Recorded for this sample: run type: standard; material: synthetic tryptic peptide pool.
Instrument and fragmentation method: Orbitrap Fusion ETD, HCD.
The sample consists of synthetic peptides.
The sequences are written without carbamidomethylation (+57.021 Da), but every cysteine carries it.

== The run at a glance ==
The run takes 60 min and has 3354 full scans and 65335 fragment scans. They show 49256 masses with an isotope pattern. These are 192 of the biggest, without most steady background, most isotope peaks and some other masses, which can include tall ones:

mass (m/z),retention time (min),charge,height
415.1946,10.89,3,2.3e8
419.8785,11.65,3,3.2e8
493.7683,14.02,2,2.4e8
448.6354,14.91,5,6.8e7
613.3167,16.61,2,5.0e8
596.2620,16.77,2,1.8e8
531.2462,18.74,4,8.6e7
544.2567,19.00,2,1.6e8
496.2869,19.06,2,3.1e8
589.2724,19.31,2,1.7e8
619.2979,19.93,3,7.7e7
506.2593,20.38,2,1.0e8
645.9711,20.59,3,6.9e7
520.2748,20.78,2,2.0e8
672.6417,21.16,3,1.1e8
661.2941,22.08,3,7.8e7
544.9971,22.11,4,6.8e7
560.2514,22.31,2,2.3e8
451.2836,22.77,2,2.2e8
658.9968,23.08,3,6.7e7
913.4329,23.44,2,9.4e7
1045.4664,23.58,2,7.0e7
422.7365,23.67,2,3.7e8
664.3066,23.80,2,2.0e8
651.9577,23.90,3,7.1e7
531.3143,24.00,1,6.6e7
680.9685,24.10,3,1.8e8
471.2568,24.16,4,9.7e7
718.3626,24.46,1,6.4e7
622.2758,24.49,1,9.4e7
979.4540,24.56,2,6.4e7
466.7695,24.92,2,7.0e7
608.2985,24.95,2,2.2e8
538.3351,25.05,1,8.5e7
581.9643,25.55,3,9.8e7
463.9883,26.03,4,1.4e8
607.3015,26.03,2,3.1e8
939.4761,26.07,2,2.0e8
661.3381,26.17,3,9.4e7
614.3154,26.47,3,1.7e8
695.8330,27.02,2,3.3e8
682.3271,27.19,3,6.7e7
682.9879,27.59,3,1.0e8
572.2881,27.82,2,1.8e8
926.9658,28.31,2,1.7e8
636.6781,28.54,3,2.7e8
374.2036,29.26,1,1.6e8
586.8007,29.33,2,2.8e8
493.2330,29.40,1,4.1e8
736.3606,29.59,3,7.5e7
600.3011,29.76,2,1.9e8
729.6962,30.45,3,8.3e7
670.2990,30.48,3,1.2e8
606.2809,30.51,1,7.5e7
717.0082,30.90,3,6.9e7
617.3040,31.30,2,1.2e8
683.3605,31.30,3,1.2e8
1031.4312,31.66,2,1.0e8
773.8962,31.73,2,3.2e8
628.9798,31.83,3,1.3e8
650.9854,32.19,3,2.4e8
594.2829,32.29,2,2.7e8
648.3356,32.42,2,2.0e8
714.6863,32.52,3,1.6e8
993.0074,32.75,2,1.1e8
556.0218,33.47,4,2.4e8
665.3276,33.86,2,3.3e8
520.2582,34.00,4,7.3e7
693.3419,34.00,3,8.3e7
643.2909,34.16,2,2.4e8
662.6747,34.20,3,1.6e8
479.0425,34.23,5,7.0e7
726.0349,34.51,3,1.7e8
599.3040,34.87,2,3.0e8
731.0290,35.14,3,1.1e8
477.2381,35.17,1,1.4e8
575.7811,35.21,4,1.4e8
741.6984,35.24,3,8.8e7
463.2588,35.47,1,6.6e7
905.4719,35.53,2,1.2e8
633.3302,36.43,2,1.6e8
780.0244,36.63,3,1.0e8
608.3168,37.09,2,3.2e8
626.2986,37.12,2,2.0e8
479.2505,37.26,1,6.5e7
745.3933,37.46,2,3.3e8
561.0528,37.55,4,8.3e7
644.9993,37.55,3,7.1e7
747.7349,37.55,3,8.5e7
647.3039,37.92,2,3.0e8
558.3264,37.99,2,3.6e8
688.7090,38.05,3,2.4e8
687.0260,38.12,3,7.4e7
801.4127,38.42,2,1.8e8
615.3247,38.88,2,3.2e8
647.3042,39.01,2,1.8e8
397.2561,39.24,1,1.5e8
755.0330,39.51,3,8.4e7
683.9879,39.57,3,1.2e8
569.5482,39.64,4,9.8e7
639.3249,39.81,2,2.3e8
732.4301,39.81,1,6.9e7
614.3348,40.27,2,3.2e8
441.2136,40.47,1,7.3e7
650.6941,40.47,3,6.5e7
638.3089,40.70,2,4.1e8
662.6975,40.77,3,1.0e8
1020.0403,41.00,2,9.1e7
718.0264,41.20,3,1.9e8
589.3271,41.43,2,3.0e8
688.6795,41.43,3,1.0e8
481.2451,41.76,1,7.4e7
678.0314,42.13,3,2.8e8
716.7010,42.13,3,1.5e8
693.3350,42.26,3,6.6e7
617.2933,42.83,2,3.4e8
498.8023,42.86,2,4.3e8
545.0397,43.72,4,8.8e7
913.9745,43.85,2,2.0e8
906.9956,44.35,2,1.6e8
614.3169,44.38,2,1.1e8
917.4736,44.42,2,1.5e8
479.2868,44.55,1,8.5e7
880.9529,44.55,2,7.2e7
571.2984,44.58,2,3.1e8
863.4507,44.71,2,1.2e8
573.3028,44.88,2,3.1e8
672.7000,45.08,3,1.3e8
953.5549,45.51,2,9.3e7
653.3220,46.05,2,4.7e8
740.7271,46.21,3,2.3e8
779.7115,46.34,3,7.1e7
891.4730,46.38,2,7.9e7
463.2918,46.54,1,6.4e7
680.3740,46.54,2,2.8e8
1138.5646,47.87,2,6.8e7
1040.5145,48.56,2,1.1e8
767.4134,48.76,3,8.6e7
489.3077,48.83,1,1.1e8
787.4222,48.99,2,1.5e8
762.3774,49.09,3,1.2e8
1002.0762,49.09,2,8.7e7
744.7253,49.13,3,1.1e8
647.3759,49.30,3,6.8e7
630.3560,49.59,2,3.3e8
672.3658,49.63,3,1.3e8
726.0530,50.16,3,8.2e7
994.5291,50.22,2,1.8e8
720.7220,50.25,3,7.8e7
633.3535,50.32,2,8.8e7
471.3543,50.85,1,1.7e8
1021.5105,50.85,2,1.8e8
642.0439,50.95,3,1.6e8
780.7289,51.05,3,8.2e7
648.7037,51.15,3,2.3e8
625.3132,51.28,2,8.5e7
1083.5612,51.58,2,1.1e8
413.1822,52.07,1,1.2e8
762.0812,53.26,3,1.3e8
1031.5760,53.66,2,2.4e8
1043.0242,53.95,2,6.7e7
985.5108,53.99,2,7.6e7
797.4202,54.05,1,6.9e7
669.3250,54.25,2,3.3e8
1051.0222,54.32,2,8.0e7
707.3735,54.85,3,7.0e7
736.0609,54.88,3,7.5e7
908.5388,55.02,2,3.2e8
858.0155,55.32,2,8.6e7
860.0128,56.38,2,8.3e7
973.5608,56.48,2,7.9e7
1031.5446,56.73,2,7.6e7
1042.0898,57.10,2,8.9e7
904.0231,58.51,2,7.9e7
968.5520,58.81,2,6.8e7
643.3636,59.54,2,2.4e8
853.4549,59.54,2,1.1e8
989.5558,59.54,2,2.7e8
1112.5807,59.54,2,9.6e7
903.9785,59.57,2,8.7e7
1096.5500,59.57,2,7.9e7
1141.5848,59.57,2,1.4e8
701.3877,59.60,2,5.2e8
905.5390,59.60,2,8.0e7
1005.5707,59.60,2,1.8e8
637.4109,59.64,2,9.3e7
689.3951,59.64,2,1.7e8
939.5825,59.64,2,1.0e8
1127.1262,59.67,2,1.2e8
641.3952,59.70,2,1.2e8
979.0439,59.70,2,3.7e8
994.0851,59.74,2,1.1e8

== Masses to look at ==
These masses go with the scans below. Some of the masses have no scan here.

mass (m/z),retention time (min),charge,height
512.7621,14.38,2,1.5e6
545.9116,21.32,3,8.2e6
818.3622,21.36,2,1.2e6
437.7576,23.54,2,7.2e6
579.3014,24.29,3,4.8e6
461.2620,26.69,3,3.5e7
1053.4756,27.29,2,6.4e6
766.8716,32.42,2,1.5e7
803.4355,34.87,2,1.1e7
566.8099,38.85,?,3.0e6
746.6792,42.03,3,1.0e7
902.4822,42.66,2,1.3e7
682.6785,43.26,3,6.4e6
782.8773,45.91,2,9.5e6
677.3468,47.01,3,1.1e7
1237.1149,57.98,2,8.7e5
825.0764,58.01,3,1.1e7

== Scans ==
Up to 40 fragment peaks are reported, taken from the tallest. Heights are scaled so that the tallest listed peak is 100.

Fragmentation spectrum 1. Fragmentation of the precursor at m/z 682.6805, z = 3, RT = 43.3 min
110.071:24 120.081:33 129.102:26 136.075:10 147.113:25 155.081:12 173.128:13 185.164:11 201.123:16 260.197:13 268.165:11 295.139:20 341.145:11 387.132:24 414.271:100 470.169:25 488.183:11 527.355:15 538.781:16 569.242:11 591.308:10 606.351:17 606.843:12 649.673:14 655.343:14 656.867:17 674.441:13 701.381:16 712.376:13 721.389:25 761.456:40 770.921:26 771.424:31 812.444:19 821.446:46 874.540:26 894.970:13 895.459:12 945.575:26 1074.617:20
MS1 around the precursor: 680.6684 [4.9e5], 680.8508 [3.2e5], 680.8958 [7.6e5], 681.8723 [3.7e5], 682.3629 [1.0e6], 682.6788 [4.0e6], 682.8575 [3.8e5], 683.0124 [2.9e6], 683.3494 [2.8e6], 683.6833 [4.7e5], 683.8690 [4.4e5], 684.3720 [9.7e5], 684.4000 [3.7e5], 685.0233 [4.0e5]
Peptide call: EGAM(+15.99)TVETHEALSFLPGLK (prob. 0.99)
Peak labels: 110.071 Imm-H, 120.081 Imm-F, 129.102 y1-18, 147.113 y1, 155.081 internal PG, 173.128 internal TV-28, 201.123 internal TV, 260.197 y2, 268.165 internal LPG, 341.145 b4-64, 387.132 b4-18, 414.271 y4, 488.183 b5-18, 527.355 y5, 656.867 y12^2, 712.376 y13-18^2, 721.389 y13^2, 761.456 y7, 770.921 y14^2, 771.424 y14^2 iso1, 812.444 y15-18^2, 821.446 y15^2, 874.540 y8, 894.970 y16^2, 895.459 y16^2 iso1, 945.575 y9, 1074.617 y10

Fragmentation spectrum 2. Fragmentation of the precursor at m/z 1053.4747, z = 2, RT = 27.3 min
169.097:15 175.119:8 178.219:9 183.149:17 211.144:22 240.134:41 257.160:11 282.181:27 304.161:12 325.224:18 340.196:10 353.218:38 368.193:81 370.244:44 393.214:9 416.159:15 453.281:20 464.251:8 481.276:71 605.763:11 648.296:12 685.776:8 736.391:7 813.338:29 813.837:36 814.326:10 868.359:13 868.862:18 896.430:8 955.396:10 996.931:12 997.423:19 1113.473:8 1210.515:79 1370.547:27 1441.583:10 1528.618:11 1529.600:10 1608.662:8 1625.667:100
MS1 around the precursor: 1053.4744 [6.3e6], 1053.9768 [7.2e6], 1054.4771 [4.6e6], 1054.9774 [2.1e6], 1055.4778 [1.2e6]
Peptide call: LPAAQPSACPGTCFSQEER (prob. 0.99)
Peak labels: 169.097 internal PA, 175.119 y1, 183.149 a2, 211.144 b2, 240.134 internal PAA, 282.181 b3, 304.161 y2, 325.224 a4, 353.218 b4, 368.193 internal PAAQ, 416.159 internal PSAC, 453.281 a5, 464.251 b5-17, 481.276 b5, 605.763 y10^2, 648.296 y5, 685.776 y11^2, 813.338 y14^2, 813.837 y14^2 iso1, 814.326 y14^2 iso2, 868.359 y15-18^2, 868.862 y15-17^2, 896.430 b9, 955.396 y7, 996.931 y18^2, 997.423 y18^2 iso1, 1113.473 y9, 1210.515 y10, 1370.547 y11, 1441.583 y12, 1528.618 y13, 1529.600 y13 iso1, 1625.667 y14

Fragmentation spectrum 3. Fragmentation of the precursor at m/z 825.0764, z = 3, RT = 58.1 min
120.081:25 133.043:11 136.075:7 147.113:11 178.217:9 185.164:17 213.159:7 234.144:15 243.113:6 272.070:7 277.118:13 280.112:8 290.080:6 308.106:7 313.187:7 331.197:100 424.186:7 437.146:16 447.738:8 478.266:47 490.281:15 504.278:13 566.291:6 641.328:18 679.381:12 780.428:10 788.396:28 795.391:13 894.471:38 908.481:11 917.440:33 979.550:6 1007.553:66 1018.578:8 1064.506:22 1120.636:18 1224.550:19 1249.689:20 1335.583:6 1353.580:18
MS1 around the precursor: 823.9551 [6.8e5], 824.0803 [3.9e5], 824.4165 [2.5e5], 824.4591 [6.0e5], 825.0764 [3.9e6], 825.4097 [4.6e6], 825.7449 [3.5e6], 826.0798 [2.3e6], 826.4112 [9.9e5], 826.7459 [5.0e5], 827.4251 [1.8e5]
Peptide call: VISEHLTNLLECFEFYFPSK (prob. 0.99)
Peak labels: 120.081 Imm-F, 133.043 Imm-C(cam), 136.075 Imm-Y, 147.113 y1, 185.164 a2, 213.159 b2, 234.144 y2, 272.070 internal EC-18, 277.118 internal FE, 280.112 internal CF-28, 290.080 internal EC, 308.106 internal CF, 313.187 y3-18, 331.197 y3, 424.186 internal FEF, 437.146 internal ECF, 447.738 b8^2, 478.266 y4, 504.278 b9^2, 566.291 b5, 641.328 y5, 679.381 b6, 780.428 b7, 788.396 y6, 894.471 b8, 917.440 y7, 979.550 a9, 1007.553 b9, 1064.506 y8, 1120.636 b10, 1224.550 y9, 1249.689 b11, 1335.583 y10-18, 1353.580 y10

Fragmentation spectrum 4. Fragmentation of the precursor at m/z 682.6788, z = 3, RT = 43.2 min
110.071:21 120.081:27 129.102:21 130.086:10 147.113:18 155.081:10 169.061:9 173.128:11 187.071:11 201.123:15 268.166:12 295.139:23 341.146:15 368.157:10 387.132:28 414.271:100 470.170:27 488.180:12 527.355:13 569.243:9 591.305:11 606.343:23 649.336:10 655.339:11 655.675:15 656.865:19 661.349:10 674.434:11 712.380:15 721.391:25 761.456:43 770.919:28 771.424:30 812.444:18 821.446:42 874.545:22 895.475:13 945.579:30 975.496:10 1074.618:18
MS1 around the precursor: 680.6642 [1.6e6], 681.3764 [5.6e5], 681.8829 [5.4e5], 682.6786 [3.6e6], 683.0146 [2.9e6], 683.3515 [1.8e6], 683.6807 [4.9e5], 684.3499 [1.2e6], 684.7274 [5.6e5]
Same precursor as scan 1 and at about the same time. Recurring here: scan 1's y7, y8, y9, y10, y12^2, y13^2, y14^2 and y15^2.
Peptide call: EGAM(+15.99)TVETHEALSFLPGLK (prob. 0.99)
Peak labels: 110.071 Imm-H, 120.081 Imm-F, 129.102 y1-18, 130.086 y1-17, 147.113 y1, 155.081 internal PG, 169.061 b2-18, 173.128 internal TV-28, 187.071 b2, 201.123 internal TV, 268.166 internal LPG, 341.146 b4-64, 368.157 internal ETH, 387.132 b4-18, 414.271 y4, 488.180 b5-18, 527.355 y5, 606.343 y11^2, 656.865 y12^2, 661.349 parent-64^3, 712.380 y13-18^2, 721.391 y13^2, 761.456 y7, 770.919 y14^2, 771.424 y14^2 iso1, 812.444 y15-18^2, 821.446 y15^2, 874.545 y8, 945.579 y9, 1074.618 y10

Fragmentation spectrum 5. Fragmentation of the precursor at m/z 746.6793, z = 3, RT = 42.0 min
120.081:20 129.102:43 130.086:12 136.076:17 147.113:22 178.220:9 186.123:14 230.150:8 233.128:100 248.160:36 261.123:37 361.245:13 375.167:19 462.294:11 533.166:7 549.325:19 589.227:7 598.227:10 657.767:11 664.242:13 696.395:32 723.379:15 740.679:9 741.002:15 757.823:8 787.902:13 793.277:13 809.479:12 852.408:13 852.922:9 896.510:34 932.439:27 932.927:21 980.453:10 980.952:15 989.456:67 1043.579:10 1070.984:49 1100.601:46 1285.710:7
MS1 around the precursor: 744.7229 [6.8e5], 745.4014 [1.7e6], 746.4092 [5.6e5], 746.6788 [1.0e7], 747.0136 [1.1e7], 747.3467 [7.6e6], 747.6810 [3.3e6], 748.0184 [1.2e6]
Peptide call: PYNCEECGKGFSIFSTLTK (prob. 0.99)
Peak labels: 120.081 Imm-F, 129.102 y1-18, 130.086 y1-17, 136.076 Imm-Y, 147.113 y1, 186.123 internal GK, 230.150 y2-18, 233.128 a2, 248.160 y2, 261.123 b2, 361.245 y3, 375.167 b3, 462.294 y4, 533.166 internal NCEE, 549.325 y5, 589.227 b10-18^2, 598.227 b10^2, 664.242 b5, 696.395 y6, 723.379 y13^2, 740.679 parent-18^3, 741.002 parent-17^3, 787.902 y14^2, 793.277 b6, 809.479 y7, 896.510 y8, 932.439 y16^2, 932.927 y16^2 iso1, 980.453 y17-18^2, 980.952 y17-17^2, 989.456 y17^2, 1043.579 y9, 1070.984 y18^2, 1100.601 y10, 1285.710 y12

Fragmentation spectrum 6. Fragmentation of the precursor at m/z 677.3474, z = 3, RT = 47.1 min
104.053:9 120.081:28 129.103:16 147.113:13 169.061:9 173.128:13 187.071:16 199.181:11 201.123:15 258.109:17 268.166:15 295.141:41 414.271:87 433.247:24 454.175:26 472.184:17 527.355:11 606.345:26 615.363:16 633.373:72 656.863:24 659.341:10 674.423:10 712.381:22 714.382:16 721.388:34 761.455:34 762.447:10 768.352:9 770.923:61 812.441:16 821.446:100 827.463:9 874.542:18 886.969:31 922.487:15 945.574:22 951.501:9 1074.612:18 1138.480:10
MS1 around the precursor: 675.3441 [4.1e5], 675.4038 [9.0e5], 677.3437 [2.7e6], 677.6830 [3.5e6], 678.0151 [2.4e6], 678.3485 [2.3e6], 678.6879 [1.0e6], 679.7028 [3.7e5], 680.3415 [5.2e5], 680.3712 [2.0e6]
Compared with scan 4, the neutral mass is about 15.99 Da lighter. The peaks in common include that scan's y8, y9, y10, y11^2, y12^2, y13^2, y14^2 and y15^2.
Peptide call: EGAMTVETHEALSFLPGLK (prob. 0.99)
Peak labels: 104.053 Imm-M, 120.081 Imm-F, 129.103 y1-18, 147.113 y1, 169.061 b2-18, 173.128 internal TV-28, 187.071 b2, 201.123 internal TV, 258.109 b3, 268.166 internal LPG, 414.271 y4, 472.184 b5-18, 527.355 y5, 606.345 y11^2, 656.863 y12^2, 674.423 y6, 712.381 y13-18^2, 721.388 y13^2, 761.455 y7, 762.447 y7 iso1, 770.923 y14^2, 812.441 y15-18^2, 821.446 y15^2, 874.542 y8, 886.969 y16^2, 922.487 y17^2, 945.574 y9, 1074.612 y10, 1138.480 b11-18

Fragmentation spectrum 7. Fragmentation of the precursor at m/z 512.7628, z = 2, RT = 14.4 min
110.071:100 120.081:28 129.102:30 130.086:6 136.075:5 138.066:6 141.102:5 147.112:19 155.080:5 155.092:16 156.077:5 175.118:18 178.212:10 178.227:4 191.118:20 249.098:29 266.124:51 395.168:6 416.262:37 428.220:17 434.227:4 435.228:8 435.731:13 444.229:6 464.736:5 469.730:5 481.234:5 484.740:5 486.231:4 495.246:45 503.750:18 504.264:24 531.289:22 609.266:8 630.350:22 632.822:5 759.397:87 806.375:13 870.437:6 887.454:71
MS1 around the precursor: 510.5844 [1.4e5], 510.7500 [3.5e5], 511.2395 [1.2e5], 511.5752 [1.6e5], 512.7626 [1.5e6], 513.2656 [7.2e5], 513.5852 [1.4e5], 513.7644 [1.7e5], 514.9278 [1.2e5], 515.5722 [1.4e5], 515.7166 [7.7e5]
Peptide call: HQEVDGALR (prob. 0.99)
Peak labels: 110.071 Imm-H, 175.118 y1, 249.098 b2-17, 266.124 b2, 395.168 b3, 416.262 y4, 435.228 y8-18^2, 444.229 y8^2, 503.750 parent-18^2, 531.289 y5, 609.266 b5, 630.350 y6, 759.397 y7, 870.437 y8-17, 887.454 y8

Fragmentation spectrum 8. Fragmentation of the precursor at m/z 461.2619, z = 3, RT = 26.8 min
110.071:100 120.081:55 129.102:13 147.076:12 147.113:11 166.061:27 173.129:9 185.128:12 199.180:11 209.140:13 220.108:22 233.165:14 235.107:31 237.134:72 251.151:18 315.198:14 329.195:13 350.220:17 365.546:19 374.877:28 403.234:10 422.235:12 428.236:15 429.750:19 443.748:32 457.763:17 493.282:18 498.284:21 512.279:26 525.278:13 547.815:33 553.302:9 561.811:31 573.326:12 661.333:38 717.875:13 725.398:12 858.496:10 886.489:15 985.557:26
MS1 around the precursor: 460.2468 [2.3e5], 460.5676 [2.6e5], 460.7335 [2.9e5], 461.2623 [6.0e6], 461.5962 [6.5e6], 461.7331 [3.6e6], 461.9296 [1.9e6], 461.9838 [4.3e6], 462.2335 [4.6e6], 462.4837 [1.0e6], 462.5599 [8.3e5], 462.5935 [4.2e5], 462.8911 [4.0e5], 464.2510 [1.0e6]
Peptide call: VHLIGHSLGAHLAG (prob. 0.99)
Peak labels: 110.071 Imm-H, 147.076 y2, 209.140 a2, 237.134 b2, 329.195 b6^2, 350.220 b3, 428.236 y13^3, 457.763 b9^2, 493.282 b10^2, 525.278 y6, 561.811 b11^2, 573.326 y12^2, 725.398 y8, 985.557 b10

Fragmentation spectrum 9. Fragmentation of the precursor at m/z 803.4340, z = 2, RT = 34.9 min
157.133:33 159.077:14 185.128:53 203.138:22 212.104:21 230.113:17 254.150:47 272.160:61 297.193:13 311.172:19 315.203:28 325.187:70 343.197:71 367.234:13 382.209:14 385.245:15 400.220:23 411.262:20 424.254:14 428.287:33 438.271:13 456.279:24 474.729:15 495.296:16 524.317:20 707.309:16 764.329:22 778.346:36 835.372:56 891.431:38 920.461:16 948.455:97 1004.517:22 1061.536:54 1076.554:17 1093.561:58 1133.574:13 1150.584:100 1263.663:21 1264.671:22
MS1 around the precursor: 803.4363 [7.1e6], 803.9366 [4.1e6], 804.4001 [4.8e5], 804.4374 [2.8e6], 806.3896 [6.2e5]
Peptide call: LASALGPSQEQHAILA (prob. 0.90)
Peak labels: 157.133 a2, 159.077 internal AS, 185.128 b2, 203.138 y2, 212.104 internal ASA-18, 230.113 internal ASA, 254.150 b3-18, 272.160 b3, 315.203 a4, 325.187 b4-18, 343.197 b4, 428.287 a5, 438.271 b5-18, 456.279 b5, 495.296 b6-18, 524.317 y5, 707.309 internal PSQEQH, 1093.561 y10, 1150.584 y11, 1263.663 y12, 1264.671 y12 iso1

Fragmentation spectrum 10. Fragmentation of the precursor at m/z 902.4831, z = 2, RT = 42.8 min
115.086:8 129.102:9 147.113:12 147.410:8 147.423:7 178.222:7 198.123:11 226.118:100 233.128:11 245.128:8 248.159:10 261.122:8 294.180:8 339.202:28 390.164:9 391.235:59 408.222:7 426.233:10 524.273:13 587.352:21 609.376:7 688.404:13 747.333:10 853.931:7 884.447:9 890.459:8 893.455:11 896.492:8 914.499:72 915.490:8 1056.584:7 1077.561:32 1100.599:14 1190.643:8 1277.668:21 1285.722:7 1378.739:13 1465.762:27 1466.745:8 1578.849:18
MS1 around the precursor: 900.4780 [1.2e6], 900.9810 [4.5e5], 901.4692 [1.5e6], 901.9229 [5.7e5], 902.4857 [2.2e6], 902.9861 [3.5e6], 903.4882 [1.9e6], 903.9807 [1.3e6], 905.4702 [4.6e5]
Peptide call: PQISTSLYPETPVPFK (prob. 0.99)
Peak labels: 129.102 y1-18, 147.113 y1, 198.123 a2, 226.118 b2, 233.128 internal YP-28, 245.128 internal PF, 261.122 internal YP, 294.180 y2, 339.202 b3, 390.164 internal YPE, 391.235 y3, 408.222 b4-18, 426.233 b4, 524.273 internal PETPV, 587.352 y5, 688.404 y6, 890.459 b8, 896.492 y8-18, 914.499 y8, 915.490 y8 iso1, 1077.561 y9, 1190.643 y10, 1277.668 y11, 1378.739 y12, 1465.762 y13, 1466.745 y13 iso1, 1578.849 y14

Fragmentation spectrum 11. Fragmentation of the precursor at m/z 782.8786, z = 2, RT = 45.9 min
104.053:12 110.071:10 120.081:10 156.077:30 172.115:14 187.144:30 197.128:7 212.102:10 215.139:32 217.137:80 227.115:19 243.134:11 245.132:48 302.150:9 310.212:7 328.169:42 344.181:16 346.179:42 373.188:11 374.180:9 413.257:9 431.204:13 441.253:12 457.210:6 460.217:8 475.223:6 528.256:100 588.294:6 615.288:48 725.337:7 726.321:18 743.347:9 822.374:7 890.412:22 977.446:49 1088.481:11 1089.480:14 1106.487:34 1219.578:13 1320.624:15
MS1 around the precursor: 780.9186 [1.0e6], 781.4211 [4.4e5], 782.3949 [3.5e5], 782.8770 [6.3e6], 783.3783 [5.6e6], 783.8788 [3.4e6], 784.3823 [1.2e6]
Peptide call: MLTLESFQSPGFAH (prob. 0.99)
Peak labels: 104.053 Imm-M, 110.071 Imm-H, 120.081 Imm-F, 156.077 y1, 187.144 internal LT-28, 197.128 internal LT-18, 215.139 internal LT, 217.137 a2, 227.115 y2, 243.134 internal LE, 245.132 b2, 302.150 internal PGF, 328.169 b3-18, 344.181 internal TLE, 346.179 b3, 373.188 internal PGFA, 374.180 y3, 431.204 y4, 441.253 b4-18, 460.217 internal FQSP, 528.256 y5, 615.288 y6, 725.337 y7-18, 726.321 y7-17, 743.347 y7, 890.412 y8, 977.446 y9, 1088.481 y10-18, 1089.480 y10-18 iso1, 1106.487 y10, 1219.578 y11, 1320.624 y12

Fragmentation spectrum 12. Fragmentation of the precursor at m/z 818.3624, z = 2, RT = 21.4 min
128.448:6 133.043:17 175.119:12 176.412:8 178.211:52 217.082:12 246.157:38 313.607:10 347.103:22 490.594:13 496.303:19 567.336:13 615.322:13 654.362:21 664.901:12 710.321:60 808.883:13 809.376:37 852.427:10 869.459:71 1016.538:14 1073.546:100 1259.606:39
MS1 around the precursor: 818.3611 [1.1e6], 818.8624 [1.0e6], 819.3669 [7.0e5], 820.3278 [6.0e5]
Peptide call: SECGEGFSQSAHLAR (prob. 0.99)
Peak labels: 133.043 Imm-C(cam), 175.119 y1, 217.082 b2, 246.157 y2, 347.103 internal ECG, 496.303 y4, 567.336 y5, 654.362 y6, 710.321 y13^2, 852.427 y8-17, 869.459 y8, 1016.538 y9, 1073.546 y10, 1259.606 y12

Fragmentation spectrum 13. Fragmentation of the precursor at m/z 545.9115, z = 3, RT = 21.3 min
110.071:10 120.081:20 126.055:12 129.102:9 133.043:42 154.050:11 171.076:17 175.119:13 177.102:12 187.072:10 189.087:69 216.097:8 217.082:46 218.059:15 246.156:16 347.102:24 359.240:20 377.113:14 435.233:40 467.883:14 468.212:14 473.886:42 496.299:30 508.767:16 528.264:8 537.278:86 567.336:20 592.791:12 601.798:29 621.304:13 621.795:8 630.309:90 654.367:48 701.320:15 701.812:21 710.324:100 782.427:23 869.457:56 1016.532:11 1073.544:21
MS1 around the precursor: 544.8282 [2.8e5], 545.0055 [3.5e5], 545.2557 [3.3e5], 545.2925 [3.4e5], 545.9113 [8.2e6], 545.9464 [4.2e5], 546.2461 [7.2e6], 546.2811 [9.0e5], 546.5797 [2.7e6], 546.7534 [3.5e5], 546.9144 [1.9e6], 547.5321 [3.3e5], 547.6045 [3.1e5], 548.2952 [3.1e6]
Same neutral mass as scan 12, in a different charge state and at about the same time. The peaks in common include that scan's y2, y4, y5, y6, y8, y9, y10 and y13^2.
Peptide call: SECGEGFSQSAHLAR (prob. 0.99)
Peak labels: 110.071 Imm-H, 120.081 Imm-F, 133.043 Imm-C(cam), 175.119 y1, 187.072 internal GE, 189.087 a2, 216.097 internal SQ, 217.082 b2, 218.059 internal CG, 246.156 y2, 347.102 internal ECG, 359.240 y3, 377.113 b3, 435.233 y8^2, 473.886 y13^3, 496.299 y4, 508.767 y9^2, 537.278 y10^2, 567.336 y5, 592.791 y11-18^2, 601.798 y11^2, 621.304 y12-18^2, 621.795 y12-17^2, 630.309 y12^2, 654.367 y6, 701.320 y13-18^2, 701.812 y13-17^2, 710.324 y13^2, 782.427 y7, 869.457 y8, 1016.532 y9, 1073.544 y10

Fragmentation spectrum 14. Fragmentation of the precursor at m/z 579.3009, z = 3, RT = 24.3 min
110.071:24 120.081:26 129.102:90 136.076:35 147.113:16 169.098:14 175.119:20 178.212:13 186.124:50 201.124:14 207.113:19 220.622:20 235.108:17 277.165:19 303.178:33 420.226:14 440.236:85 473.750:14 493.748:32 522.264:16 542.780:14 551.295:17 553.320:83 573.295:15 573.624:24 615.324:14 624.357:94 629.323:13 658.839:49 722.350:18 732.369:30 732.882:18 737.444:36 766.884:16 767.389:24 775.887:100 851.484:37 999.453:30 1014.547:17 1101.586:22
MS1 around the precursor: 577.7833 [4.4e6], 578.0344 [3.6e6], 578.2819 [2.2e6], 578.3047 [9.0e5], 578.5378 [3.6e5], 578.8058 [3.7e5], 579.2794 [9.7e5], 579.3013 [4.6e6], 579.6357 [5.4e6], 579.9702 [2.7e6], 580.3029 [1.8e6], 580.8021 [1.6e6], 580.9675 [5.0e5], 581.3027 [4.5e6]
Peptide call: GKSFSQSYNLAIHQR (prob. 0.99)
Peak labels: 110.071 Imm-H, 120.081 Imm-F, 136.076 Imm-Y, 169.098 b2-17, 175.119 y1, 186.124 b2, 207.113 internal SF-28, 220.622 y3^2, 235.108 internal SF, 277.165 y4^2, 303.178 y2, 420.226 b4, 440.236 y3, 542.780 y9-17^2, 551.295 y9^2, 553.320 y4, 573.295 parent-18^3, 573.624 parent-17^3, 615.324 y10^2, 624.357 y5, 658.839 y11^2, 722.350 b7, 732.369 y12^2, 732.882 y12^2 iso1, 737.444 y6, 766.884 y13-18^2, 767.389 y13-18^2 iso1, 775.887 y13^2, 851.484 y7, 999.453 b9, 1014.547 y8, 1101.586 y9

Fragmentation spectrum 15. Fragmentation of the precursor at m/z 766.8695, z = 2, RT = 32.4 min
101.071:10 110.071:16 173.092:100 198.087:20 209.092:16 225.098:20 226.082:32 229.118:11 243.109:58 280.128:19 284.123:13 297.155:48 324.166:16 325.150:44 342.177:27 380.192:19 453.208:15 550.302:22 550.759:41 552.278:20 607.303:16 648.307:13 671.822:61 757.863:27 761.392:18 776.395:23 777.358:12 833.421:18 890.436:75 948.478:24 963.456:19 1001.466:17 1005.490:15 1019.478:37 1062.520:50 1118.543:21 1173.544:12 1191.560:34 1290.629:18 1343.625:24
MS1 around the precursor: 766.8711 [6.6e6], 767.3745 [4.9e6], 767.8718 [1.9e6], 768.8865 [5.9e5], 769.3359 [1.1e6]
Peptide call: QNVEGGPEGLHLEPG (prob. 0.99)
Peak labels: 101.071 a1, 110.071 Imm-H, 173.092 y2, 225.098 b2-18, 226.082 b2-17, 229.118 internal VE, 243.109 b2, 284.123 y3-18, 324.166 b3-18, 325.150 b3-17, 342.177 b3, 380.192 internal HLE, 453.208 b4-18, 550.759 b11-18^2, 552.278 y5, 607.303 b12-18^2, 671.822 b13-18^2, 757.863 parent-18^2, 833.421 y8-18, 948.478 y9, 963.456 b10-18, 1062.520 y11, 1173.544 y12-18, 1191.560 y12, 1290.629 y13, 1343.625 b13-17

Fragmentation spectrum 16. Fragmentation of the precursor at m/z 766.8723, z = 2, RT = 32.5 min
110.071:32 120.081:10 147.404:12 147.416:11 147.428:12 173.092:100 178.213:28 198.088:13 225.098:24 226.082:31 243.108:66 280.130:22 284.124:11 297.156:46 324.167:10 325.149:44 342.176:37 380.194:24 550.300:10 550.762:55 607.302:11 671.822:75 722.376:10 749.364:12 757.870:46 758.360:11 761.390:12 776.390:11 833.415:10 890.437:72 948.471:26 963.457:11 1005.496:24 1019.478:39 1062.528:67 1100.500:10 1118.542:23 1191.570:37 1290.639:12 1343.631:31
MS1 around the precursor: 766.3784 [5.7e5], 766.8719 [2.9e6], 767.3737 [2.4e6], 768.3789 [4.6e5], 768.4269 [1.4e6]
The same precursor as scan 15 and at about the same time. The peaks in common include scan 15's b2, b3, y2, y9, y11, y12 and y13.
Peptide call: QNVEGGPEGLHLEPG (prob. 0.99)
Peak labels: 110.071 Imm-H, 173.092 y2, 225.098 b2-18, 226.082 b2-17, 243.108 b2, 284.124 y3-18, 324.167 b3-18, 325.149 b3-17, 342.176 b3, 380.194 internal HLE, 550.762 b11-18^2, 607.302 b12-18^2, 671.822 b13-18^2, 722.376 y7, 757.870 parent-18^2, 758.360 parent-17^2, 833.415 y8-18, 948.471 y9, 963.457 b10-18, 1005.496 y10, 1062.528 y11, 1100.500 b11-18, 1118.542 b11, 1191.570 y12, 1290.639 y13, 1343.631 b13-17

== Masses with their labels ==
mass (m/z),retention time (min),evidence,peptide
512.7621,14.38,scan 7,HQEVDGALR
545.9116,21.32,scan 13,SECGEGFSQSAHLAR
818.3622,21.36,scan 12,SECGEGFSQSAHLAR
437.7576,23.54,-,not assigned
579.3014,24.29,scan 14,GKSFSQSYNLAIHQR
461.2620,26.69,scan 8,VHLIGHSLGAHLAG
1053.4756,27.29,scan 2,LPAAQPSACPGTCFSQEER
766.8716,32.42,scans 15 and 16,QNVEGGPEGLHLEPG
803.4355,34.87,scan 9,LASALGPSQEQHAILA
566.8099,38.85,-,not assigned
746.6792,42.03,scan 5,PYNCEECGKGFSIFSTLTK
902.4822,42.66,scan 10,PQISTSLYPETPVPFK
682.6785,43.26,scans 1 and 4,EGAM(+15.99)TVETHEALSFLPGLK
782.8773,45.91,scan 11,MLTLESFQSPGFAH
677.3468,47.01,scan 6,EGAMTVETHEALSFLPGLK
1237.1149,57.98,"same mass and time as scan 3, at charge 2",VISEHLTNLLECFEFYFPSK
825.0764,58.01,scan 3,VISEHLTNLLECFEFYFPSK